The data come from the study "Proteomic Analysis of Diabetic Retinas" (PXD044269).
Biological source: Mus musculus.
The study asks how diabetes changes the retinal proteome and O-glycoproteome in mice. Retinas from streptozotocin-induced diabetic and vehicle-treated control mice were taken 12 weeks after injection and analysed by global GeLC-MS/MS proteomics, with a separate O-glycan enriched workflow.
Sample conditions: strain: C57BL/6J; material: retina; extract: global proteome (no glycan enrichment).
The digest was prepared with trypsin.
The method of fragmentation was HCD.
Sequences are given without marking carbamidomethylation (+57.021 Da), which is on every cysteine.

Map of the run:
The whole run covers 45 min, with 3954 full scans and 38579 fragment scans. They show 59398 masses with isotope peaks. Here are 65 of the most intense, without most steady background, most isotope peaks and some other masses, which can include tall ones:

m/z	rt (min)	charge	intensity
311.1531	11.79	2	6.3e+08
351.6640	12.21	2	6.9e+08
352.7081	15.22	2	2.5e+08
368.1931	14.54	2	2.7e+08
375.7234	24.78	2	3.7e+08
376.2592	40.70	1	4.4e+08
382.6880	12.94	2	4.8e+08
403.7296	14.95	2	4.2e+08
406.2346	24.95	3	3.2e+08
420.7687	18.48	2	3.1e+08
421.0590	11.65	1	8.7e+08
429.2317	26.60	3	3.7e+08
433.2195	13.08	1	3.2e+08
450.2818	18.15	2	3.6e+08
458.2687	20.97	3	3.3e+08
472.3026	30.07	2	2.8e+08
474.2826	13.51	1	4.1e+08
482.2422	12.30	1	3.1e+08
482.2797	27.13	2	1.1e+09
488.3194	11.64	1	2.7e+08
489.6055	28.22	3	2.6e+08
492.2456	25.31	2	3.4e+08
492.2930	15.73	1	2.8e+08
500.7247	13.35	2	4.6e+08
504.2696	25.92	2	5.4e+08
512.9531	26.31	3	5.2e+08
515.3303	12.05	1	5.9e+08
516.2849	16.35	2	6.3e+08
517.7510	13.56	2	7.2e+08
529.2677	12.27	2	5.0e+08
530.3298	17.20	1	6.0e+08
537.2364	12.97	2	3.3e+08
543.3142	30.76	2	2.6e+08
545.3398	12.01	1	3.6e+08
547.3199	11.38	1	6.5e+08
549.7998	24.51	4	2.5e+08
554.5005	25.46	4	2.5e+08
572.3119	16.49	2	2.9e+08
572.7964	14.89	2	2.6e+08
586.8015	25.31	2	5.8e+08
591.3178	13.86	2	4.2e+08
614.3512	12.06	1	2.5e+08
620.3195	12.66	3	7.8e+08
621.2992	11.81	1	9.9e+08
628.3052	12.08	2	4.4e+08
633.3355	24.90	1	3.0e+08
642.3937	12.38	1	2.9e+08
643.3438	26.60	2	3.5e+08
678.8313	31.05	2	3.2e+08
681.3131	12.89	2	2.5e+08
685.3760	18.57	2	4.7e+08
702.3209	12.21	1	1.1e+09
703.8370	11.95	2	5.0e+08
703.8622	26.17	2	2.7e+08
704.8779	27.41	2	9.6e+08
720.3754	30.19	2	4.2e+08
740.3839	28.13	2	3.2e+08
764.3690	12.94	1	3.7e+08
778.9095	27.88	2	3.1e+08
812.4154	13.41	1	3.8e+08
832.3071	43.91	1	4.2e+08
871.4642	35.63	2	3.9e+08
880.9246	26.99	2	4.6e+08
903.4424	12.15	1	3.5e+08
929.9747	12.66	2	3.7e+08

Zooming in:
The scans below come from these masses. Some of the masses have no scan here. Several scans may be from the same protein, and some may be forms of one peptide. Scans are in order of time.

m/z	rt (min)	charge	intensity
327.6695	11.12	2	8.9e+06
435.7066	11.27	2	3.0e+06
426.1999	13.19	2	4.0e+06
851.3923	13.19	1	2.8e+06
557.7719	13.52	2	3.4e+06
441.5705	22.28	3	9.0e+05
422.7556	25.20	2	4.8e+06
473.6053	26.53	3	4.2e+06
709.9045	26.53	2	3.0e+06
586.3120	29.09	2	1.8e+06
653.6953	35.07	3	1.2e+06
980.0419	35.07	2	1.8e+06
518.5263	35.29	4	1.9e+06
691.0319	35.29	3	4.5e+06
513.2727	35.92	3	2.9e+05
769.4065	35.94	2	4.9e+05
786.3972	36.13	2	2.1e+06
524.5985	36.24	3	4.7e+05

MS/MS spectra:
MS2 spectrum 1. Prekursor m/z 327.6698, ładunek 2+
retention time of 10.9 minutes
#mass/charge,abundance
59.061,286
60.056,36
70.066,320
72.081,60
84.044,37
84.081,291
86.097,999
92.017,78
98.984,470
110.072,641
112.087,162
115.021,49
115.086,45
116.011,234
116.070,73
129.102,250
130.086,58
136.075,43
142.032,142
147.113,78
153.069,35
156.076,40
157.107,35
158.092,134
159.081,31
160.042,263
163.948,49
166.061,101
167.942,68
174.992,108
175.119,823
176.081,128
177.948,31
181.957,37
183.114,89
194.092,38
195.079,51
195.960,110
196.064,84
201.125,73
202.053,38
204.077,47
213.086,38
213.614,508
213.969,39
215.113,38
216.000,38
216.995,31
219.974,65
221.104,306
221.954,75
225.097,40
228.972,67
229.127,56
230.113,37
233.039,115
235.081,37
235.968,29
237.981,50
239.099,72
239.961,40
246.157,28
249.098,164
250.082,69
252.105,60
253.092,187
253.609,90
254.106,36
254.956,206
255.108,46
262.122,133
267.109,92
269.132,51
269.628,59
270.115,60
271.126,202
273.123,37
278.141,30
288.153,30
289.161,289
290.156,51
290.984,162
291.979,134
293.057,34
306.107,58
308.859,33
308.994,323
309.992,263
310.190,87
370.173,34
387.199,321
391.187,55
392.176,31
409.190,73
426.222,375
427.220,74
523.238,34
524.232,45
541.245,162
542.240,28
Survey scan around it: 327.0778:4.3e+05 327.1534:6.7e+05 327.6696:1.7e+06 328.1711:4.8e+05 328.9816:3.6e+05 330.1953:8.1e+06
Annotation: 175.119 = y1, 70.066 = P immonium, 289.161 = y2, 112.087 = R-NH3 immonium, 158.092 = y1-NH3, 157.107 = y1-H2O
Top candidate: GPPGGNR
Assignment confidence: possible
Protein: Heterogeneous nuclear ribonucleoprotein U-like protein 1 (Hnrnpul1, Q8VDM6), if the peptide is right

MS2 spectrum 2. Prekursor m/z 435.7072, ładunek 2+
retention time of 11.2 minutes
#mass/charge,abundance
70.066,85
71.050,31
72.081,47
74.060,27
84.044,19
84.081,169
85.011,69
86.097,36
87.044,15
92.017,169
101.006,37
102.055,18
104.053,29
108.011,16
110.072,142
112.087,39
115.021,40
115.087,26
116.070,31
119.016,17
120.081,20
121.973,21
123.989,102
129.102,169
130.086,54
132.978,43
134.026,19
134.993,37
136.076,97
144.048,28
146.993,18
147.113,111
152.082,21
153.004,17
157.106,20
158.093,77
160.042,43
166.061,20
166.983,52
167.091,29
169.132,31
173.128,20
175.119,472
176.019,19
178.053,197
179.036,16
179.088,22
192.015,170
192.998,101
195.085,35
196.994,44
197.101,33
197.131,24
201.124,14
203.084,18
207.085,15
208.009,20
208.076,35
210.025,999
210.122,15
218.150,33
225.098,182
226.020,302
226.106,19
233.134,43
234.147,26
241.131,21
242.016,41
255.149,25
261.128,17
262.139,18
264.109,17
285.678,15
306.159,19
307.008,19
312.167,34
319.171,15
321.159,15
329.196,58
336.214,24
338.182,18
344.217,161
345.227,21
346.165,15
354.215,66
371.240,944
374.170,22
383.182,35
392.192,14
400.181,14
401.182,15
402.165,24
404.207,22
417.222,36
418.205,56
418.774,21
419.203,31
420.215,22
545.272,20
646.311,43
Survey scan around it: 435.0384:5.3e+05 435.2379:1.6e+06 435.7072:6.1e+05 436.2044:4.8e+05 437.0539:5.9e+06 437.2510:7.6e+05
Annotation: 175.119 = y1, 225.098 = b2, 110.072 = H immonium, 70.066 = P immonium, 158.093 = y1-NH3, 329.196 = y3, 646.311 = y6, 112.087 = R-NH3 immonium, 383.182 = y7-H2O^2, 312.167 = y3-NH3, 197.101 = a2, 74.060 = T immonium, 255.149 = y2-NH3, 545.272 = y5, 84.044 = E-H2O immonium, 102.055 = E immonium, 207.085 = b2-H2O, 392.192 = y7^2
Top candidate: SHTSEGPR
Assignment confidence: probable
Protein: Protein NDRG1 (Ndrg1, Q62433)

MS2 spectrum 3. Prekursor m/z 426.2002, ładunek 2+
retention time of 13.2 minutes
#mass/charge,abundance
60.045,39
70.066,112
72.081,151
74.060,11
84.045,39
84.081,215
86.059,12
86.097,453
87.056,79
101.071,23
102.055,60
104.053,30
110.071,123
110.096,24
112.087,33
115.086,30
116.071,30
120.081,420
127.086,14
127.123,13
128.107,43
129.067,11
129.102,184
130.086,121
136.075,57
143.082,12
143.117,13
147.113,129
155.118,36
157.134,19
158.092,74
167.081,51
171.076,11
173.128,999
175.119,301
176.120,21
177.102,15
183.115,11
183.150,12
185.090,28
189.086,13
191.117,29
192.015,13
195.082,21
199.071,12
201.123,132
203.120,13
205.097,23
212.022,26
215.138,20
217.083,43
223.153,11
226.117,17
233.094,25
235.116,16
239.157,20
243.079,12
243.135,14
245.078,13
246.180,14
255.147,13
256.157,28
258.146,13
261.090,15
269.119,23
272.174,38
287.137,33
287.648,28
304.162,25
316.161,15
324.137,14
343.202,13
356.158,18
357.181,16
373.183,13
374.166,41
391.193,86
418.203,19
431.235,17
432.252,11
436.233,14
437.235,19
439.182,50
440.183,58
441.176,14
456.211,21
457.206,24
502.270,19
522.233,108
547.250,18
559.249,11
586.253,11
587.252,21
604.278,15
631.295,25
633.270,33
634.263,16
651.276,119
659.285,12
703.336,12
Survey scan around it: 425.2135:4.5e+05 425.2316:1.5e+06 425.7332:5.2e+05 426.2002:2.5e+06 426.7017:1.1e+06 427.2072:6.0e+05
Annotation: 173.128 = a2, 86.097 = L/I immonium, 175.119 = y1, 201.123 = b2, 651.276 = y5, 522.233 = y4, 391.193 = y3, 158.092 = y1-NH3, 102.055 = E immonium, 217.083 = int SE, 374.166 = y3-NH3, 60.045 = a1, 84.045 = E-H2O immonium, 633.270 = y5-H2O, 287.137 = y2-NH3, 112.087 = R-NH3 immonium, 104.053 = M immonium, 304.162 = y2, 233.094 = int EM-CO, 176.120 = y1+i, 215.138 = int LE-CO, 261.090 = int EM, 243.135 = int LE, 189.086 = int SE-CO, 373.183 = y3-H2O, 199.071 = int SE-H2O, 243.079 = int EM-H2O, 183.115 = b2-H2O
Top candidate: SLEMSER
Assignment confidence: confident
Protein: cAMP-dependent protein kinase type II-alpha regulatory subunit (Prkar2a, P12367)

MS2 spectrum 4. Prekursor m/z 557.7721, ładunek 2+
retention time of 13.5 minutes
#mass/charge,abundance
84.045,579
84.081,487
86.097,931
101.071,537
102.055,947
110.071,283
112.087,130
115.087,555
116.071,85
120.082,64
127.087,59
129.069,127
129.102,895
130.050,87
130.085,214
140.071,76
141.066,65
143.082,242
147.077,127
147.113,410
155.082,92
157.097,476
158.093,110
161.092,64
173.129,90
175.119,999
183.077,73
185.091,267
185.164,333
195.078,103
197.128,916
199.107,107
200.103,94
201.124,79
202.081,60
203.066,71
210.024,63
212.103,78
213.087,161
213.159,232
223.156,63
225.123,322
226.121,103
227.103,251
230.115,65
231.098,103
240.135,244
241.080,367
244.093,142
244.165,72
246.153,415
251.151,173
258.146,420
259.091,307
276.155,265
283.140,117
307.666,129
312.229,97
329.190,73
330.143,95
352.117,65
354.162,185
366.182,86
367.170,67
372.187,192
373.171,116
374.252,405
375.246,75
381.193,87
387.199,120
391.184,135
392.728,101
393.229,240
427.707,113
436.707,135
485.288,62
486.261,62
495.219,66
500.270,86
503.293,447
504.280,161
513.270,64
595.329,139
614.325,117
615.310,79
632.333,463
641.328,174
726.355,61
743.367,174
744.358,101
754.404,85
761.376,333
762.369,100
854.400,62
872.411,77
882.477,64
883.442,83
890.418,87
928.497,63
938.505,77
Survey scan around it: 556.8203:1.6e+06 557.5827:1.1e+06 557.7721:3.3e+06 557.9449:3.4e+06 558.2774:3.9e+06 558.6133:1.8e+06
Annotation: 175.119 = y1, 102.055 = E immonium, 86.097 = L/I immonium, 197.128 = a2, 84.045 = a1, 101.071 = Q immonium, 84.081 = K-NH3 immonium, 632.333 = y5, 503.293 = y4, 246.153 = y2, 374.252 = y3, 761.376 = y6, 225.123 = b2, 372.187 = y6-H2O^2, 354.162 = b3, 743.367 = y6-H2O, 436.707 = y7-H2O^2, 112.087 = R-NH3 immonium, 307.666 = y5-H2O^2, 614.325 = y5-H2O, 158.093 = y1-NH3, 744.358 = y6-NH3, 381.193 = y6^2, 890.418 = y7, 615.310 = y5-NH3, 872.411 = y7-H2O, 485.288 = y4-H2O, 486.261 = y4-NH3
Top candidate: (pyro)-QLEEEEKAR
Assignment confidence: confident
Protein: Regulator of G-protein signaling 9 (Rgs9, O54828)

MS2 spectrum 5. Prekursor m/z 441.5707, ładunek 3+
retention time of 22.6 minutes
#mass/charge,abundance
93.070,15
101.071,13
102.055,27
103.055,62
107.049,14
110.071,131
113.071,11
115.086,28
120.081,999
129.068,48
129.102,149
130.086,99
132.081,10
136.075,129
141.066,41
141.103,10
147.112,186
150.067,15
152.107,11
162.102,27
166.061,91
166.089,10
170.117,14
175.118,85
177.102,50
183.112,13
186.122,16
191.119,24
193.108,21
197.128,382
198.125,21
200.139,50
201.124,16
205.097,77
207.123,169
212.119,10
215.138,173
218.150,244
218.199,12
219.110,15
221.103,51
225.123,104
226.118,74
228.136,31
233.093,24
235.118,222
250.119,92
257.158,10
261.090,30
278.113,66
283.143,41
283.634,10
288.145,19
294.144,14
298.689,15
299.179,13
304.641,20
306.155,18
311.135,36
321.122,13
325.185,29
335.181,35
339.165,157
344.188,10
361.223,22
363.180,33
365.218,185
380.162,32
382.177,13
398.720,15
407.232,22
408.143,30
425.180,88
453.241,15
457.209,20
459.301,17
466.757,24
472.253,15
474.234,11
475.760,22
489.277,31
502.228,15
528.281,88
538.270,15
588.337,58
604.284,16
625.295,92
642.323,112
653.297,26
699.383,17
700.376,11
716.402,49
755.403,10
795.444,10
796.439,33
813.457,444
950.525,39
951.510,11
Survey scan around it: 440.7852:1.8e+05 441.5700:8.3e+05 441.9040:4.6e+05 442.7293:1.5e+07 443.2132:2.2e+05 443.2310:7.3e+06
Annotation: 813.457 = b9, 218.150 = y2, 147.112 = y1, 129.102 = y1-H2O, 136.075 = Y immonium, 130.086 = y1-NH3, 200.139 = y2-H2O, 796.439 = b9-NH3, 102.055 = E immonium, 407.232 = b9^2, 306.155 = b7-H2O^2, 201.124 = y2-NH3, 538.270 = y11-H2O^2, 398.720 = b9-NH3^2, 700.376 = b8, 795.444 = b9-H2O, 344.188 = b4
Top candidate: TKGGVDAALEYAK
Assignment confidence: probable
Protein: GEM-interacting protein (Gmip, Q6PGG2)

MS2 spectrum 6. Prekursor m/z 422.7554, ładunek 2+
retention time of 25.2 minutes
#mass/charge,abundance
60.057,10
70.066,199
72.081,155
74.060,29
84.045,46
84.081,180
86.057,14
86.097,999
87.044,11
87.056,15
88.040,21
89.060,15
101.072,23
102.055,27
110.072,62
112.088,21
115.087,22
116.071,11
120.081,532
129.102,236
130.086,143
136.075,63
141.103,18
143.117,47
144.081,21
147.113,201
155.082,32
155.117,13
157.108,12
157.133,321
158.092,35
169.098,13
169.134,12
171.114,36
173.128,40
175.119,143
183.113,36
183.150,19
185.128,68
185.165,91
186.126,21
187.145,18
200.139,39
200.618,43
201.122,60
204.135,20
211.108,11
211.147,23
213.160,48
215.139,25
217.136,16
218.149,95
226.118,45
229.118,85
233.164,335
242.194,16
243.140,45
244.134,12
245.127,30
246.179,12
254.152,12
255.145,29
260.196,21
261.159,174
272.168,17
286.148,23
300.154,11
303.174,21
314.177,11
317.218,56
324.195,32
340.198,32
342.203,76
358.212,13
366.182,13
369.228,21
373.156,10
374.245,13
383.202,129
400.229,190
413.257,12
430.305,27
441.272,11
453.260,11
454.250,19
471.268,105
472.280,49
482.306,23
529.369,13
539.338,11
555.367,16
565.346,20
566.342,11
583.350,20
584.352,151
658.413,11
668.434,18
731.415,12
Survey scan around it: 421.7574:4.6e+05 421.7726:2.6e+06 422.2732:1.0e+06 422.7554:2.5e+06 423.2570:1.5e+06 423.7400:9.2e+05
Annotation: 86.097 = L/I immonium, 120.081 = F immonium, 233.164 = a2, 157.133 = int LA-CO, 70.066 = P immonium, 400.229 = y4, 261.159 = b2, 584.352 = y6, 175.119 = y1, 383.202 = y4-NH3, 471.268 = y5, 185.128 = int LA, 226.118 = int APG, 200.618 = y4^2, 158.092 = y1-NH3, 155.082 = int PG, 286.148 = y3-NH3, 112.088 = R-NH3 immonium, 303.174 = y3, 141.103 = int AP-CO, 374.245 = b3, 169.098 = int AP, 731.415 = y7, 157.108 = y1-H2O
Top candidate: LFLAPGAR
Assignment confidence: confident
Protein: Regulator of G-protein signaling 9 (Rgs9, O54828)

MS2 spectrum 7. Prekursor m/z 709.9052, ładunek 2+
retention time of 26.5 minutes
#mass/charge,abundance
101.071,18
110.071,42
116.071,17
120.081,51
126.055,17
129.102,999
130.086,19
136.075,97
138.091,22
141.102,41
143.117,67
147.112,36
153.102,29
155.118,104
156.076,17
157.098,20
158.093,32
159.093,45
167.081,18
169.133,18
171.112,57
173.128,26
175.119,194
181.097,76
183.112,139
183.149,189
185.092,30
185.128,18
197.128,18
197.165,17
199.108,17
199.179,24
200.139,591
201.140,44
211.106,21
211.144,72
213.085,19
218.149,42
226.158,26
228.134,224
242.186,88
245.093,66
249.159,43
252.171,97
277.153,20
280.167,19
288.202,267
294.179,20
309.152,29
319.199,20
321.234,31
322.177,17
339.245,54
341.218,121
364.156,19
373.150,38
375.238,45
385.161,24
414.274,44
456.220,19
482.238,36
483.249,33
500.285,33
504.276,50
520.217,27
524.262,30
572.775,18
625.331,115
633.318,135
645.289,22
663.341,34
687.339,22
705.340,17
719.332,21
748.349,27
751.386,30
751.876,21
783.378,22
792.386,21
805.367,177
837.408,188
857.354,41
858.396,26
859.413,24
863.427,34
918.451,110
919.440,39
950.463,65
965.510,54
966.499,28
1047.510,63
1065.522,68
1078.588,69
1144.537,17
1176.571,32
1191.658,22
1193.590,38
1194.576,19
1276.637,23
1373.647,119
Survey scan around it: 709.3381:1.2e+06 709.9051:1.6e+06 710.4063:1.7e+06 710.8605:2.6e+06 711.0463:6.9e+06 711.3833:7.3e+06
Annotation: 200.139 = a2, 228.134 = b2, 175.119 = y1, 837.408 = y7, 341.218 = b3, 625.331 = y5, 136.075 = Y immonium, 1078.588 = y9, 965.510 = y8, 483.249 = y8^2, 158.093 = y1-NH3, 1191.658 = y10, 211.106 = b2-NH3
Top candidate: NLILKPDSSLYR
Assignment confidence: confident
Protein: Regulator of G-protein signaling 9 (Rgs9, O54828)

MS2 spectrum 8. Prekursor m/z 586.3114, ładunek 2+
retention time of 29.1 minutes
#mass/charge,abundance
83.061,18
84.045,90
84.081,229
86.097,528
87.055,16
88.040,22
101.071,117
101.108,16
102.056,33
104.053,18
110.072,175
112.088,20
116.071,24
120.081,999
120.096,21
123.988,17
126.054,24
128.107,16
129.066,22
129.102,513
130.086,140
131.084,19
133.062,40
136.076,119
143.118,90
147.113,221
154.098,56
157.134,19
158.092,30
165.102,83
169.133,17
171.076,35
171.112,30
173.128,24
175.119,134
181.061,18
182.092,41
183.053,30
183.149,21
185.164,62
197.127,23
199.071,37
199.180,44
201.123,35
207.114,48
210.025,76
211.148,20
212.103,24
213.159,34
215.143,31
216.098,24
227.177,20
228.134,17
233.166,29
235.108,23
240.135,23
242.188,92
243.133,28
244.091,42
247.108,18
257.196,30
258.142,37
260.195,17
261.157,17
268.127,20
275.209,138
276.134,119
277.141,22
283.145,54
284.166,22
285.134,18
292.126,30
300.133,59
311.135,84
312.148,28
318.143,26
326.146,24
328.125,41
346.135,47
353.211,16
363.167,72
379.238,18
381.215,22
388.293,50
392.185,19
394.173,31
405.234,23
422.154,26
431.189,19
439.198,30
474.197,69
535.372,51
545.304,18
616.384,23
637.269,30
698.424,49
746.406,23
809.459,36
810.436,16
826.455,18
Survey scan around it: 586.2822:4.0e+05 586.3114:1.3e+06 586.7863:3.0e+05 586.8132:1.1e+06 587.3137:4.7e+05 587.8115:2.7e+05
Annotation: 120.081 = F immonium, 86.097 = L/I immonium, 129.102 = y1-H2O, 84.081 = K-NH3 immonium, 147.113 = y1, 130.086 = y1-NH3, 275.209 = y2, 276.134 = int FQ, 136.076 = Y immonium, 101.071 = Q immonium, 242.188 = int LK, 84.045 = a1, 363.167 = int SFQ, 474.197 = b4, 388.293 = y3, 698.424 = y5, 207.114 = int SF-CO, 346.135 = b3, 328.125 = b3-H2O, 199.071 = b2, 809.459 = y6-NH3, 171.076 = a2, 257.196 = y2-H2O, 439.198 = int FQY, 637.269 = b5, 318.143 = a3, 405.234 = y6-NH3^2, 235.108 = int SF, 181.061 = b2-H2O, 101.108 = K immonium
Top candidate: (pyro)-QSFQYFLKK
Assignment confidence: confident
Protein: Regulator of G-protein signaling 9 (Rgs9, O54828)

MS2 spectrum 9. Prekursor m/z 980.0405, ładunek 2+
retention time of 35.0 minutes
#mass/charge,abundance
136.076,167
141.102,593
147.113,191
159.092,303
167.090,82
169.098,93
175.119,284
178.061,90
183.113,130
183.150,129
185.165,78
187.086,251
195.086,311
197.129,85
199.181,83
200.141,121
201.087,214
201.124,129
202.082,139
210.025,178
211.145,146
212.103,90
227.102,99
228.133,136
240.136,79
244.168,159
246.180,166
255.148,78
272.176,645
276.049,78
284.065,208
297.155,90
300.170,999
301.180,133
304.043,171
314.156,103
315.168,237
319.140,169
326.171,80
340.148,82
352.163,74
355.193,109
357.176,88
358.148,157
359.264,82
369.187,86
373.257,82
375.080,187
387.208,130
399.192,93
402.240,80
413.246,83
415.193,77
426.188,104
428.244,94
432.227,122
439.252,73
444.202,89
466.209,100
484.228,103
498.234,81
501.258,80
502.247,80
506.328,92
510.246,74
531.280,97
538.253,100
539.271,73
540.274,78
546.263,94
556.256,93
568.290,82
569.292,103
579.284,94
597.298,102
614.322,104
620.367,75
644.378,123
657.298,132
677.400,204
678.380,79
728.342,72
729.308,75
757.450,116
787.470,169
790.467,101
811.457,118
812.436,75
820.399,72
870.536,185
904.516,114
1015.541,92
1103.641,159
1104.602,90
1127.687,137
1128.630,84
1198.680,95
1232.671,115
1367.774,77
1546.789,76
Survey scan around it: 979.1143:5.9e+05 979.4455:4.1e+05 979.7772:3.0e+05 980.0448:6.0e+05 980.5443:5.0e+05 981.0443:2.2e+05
Annotation: 300.170 = b2, 272.176 = a2, 159.092 = W immonium, 677.400 = y6, 147.113 = y1, 319.140 = int GNF, 246.180 = y2, 1103.641 = y10, 1232.671 = y11, 904.516 = y8, 614.322 = b5, 597.298 = b5-NH3, 790.467 = y7, 506.328 = y4, 1015.541 = y9-NH3, 357.176 = int NLE, 359.264 = y3, 620.367 = y5
Top candidate: LWISNLEAQNLGNFIVK
Assignment confidence: confident
Protein: Regulator of G-protein signaling 9 (Rgs9, O54828)

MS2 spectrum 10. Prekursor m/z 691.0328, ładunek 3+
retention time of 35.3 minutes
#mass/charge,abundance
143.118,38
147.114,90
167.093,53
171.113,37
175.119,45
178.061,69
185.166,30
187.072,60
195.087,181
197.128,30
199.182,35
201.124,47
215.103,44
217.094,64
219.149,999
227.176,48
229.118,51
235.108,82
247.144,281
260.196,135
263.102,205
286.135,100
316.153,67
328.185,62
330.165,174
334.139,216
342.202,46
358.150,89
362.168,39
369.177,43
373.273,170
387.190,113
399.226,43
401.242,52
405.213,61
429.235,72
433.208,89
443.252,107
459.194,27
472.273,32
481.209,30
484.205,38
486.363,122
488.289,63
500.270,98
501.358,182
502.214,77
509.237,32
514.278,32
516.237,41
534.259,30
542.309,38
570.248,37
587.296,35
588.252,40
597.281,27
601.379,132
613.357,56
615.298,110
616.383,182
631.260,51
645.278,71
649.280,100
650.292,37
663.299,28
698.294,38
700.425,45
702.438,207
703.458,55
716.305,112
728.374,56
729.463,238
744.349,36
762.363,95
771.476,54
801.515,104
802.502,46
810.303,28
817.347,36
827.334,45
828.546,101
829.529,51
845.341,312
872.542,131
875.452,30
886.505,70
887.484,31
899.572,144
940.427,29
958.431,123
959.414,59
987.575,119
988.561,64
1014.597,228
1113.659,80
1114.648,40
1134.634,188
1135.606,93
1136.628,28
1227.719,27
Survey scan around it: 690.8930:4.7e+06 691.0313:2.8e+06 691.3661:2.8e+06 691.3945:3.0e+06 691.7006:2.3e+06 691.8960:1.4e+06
Annotation: 845.341 = b8, 729.463 = y6, 1014.597 = y9, 501.358 = y4, 616.383 = y5, 195.087 = b2, 899.572 = y8, 958.431 = b9, 716.305 = b7, 828.546 = y7, 147.114 = y1, 358.150 = b3, 1113.659 = y10, 328.185 = int LVD, 728.374 = b14^2, 167.093 = a2, 342.202 = int ELV, 827.334 = b8-H2O, 399.226 = int LVDA, 588.252 = b5, 698.294 = b7-H2O, 817.347 = a8, 940.427 = b9-H2O, 459.194 = b4
Top candidate: GHYTEGAELVDAVLDVVRK
Assignment confidence: confident
Protein: Tubulin beta-4A chain (Tubb4a, Q9D6F9)

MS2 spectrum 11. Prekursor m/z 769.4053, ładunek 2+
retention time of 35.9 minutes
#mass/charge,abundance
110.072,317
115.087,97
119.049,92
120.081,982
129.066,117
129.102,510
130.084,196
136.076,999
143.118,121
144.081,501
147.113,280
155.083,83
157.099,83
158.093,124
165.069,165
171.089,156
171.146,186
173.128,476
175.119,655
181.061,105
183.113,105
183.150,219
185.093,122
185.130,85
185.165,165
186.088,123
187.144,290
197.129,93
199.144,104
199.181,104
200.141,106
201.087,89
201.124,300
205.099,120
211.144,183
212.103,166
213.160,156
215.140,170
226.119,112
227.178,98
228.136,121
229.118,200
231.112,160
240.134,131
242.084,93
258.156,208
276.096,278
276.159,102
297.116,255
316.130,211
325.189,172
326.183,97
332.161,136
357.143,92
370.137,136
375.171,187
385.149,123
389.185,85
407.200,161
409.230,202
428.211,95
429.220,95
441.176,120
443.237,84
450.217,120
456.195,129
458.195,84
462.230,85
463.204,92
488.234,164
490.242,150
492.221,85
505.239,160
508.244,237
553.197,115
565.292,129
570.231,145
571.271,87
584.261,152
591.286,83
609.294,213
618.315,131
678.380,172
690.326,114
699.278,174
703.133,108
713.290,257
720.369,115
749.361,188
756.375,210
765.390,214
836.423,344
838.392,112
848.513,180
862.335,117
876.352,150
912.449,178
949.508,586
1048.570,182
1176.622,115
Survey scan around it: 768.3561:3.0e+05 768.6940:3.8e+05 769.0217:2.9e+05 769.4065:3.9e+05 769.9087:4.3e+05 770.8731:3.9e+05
Annotation: 120.081 = F immonium, 175.119 = y1, 949.508 = y8, 836.423 = y7, 187.144 = a2, 765.390 = y6, 375.171 = int M(ox)QV, 1048.570 = y9, 215.140 = b2, 505.239 = y4, 490.242 = b4, 618.315 = y5, 158.093 = y1-NH3, 1176.622 = y10, 197.129 = b2-H2O, 389.185 = int LM(ox)Q
Top candidate: TLM(ox)QVLAFLSQDR
Assignment confidence: confident
Protein: NIF3-like protein 1 (Nif3l1, Q9EQ80)

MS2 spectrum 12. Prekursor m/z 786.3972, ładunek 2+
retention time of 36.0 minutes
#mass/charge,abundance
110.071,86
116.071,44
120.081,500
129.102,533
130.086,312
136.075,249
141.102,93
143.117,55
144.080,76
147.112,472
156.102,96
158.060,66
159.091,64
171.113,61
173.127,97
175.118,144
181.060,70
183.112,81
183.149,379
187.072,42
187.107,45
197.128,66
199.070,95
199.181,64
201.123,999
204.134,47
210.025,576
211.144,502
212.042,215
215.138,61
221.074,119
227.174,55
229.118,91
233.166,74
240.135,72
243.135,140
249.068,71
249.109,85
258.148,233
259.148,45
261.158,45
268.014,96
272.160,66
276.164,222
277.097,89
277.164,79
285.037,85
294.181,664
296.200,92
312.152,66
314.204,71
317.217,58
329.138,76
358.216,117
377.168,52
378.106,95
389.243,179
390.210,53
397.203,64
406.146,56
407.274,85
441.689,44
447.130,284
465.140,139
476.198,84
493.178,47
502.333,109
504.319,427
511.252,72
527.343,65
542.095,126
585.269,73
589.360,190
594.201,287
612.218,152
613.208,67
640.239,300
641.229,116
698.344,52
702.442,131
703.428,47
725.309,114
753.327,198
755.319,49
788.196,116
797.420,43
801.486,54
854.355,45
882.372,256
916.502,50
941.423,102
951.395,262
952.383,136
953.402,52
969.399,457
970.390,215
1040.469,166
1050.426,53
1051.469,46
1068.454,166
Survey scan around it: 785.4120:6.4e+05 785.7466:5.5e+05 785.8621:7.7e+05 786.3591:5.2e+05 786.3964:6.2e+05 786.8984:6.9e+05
Annotation: 294.181 = y2, 129.102 = y1-H2O, 120.081 = F immonium, 147.112 = y1, 969.399 = b8, 504.319 = y4, 130.086 = y1-NH3, 640.239 = b5, 951.395 = b8-H2O, 882.372 = b7, 753.327 = b6, 1040.469 = a9, 1068.454 = b9, 277.097 = b2-H2O, 406.146 = b3, 493.178 = b4
Top candidate: M(ox)FE(-h2o)SFIESVPLFK
Assignment confidence: possible
Other candidates: M(ox)FESFIE(-h2o)SVPLFK - unlikely; M(ox)FES(-h2o)FIESVPLFK - unlikely; M(ox)FESFIES(-h2o)VPLFK - unlikely
Same sequence; the site is what is uncertain.
Protein: cAMP-dependent protein kinase type II-alpha regulatory subunit (Prkar2a, P12367)

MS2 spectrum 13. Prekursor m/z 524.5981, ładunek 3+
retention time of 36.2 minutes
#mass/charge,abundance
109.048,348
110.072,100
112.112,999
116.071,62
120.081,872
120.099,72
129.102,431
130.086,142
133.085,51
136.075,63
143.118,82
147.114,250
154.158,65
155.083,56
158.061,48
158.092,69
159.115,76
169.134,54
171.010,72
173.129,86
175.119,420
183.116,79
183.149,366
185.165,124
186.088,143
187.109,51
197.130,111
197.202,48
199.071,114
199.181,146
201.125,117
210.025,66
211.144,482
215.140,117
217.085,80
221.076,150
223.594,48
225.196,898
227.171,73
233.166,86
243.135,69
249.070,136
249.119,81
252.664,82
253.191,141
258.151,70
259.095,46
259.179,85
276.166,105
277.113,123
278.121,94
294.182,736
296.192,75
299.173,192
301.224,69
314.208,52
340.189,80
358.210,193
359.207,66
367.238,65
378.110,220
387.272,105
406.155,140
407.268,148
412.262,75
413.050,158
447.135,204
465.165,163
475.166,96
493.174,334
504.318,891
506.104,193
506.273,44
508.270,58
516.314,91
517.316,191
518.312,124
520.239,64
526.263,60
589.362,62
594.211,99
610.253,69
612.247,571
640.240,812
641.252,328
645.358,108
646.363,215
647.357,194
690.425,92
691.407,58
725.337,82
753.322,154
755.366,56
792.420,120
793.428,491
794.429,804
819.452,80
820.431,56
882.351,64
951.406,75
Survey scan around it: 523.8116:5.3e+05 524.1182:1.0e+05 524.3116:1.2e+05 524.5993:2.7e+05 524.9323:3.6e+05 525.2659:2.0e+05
Annotation: 504.318 = y4, 120.081 = F immonium, 640.240 = b5, 294.182 = y2, 612.247 = a5, 129.102 = y1-H2O, 493.174 = b4, 147.114 = y1, 358.210 = int PLF, 753.322 = b6, 407.268 = y3, 130.086 = y1-NH3, 475.166 = b4-H2O, 690.425 = y6, 252.664 = y4^2, 725.337 = a6, 819.452 = y7, 951.406 = b8-H2O
Top candidate: M(ox)FE(-h2o)SFIESVPLFK
Assignment confidence: possible
Other candidates: M(ox)FES(-h2o)FIESVPLFK - possible
Same sequence; the site is what is uncertain.
Protein: cAMP-dependent protein kinase type II-alpha regulatory subunit (Prkar2a, P12367)

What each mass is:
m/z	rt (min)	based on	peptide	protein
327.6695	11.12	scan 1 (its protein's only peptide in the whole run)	GPPGGNR (uncertain)	Hnrnpul1, if the peptide is right (rests on one peptide)
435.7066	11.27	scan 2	SHTSEGPR	Ndrg1
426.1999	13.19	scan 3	SLEMSER	Prkar2a
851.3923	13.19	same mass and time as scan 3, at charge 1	SLEMSER	Prkar2a
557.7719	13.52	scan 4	(pyro)-QLEEEEKAR	Rgs9
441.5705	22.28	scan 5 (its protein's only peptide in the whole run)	TKGGVDAALEYAK	Gmip (rests on one peptide)
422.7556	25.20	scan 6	LFLAPGAR	Rgs9
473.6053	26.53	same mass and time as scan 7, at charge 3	NLILKPDSSLYR	Rgs9
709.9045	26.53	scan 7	NLILKPDSSLYR	Rgs9
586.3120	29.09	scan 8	(pyro)-QSFQYFLKK	Rgs9
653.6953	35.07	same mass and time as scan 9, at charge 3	LWISNLEAQNLGNFIVK	Rgs9
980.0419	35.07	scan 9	LWISNLEAQNLGNFIVK	Rgs9
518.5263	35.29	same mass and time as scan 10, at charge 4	GHYTEGAELVDAVLDVVRK	Tubb4a
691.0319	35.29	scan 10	GHYTEGAELVDAVLDVVRK	Tubb4a
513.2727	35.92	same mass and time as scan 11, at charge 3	TLM(ox)QVLAFLSQDR	Nif3l1
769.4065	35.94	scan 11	TLM(ox)QVLAFLSQDR	Nif3l1
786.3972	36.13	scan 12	M(ox)FE(-h2o)SFIESVPLFK (site uncertain)	Prkar2a
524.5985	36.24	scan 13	M(ox)FE(-h2o)SFIESVPLFK (site uncertain)	Prkar2a

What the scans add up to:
- Scans 3, 12 and 13: 2 peptides of cAMP-dependent protein kinase type II-alpha regulatory subunit (Prkar2a, P12367). These scans cover residues 248-267 of its 401 residues.
- Scans 4, 6, 7, 8 and 9: 5 peptides of Regulator of G-protein signaling 9 (Rgs9, O54828). These scans cover residues 63-79, 91-102, 311-319, 353-360 and 448-456 of its 675 residues.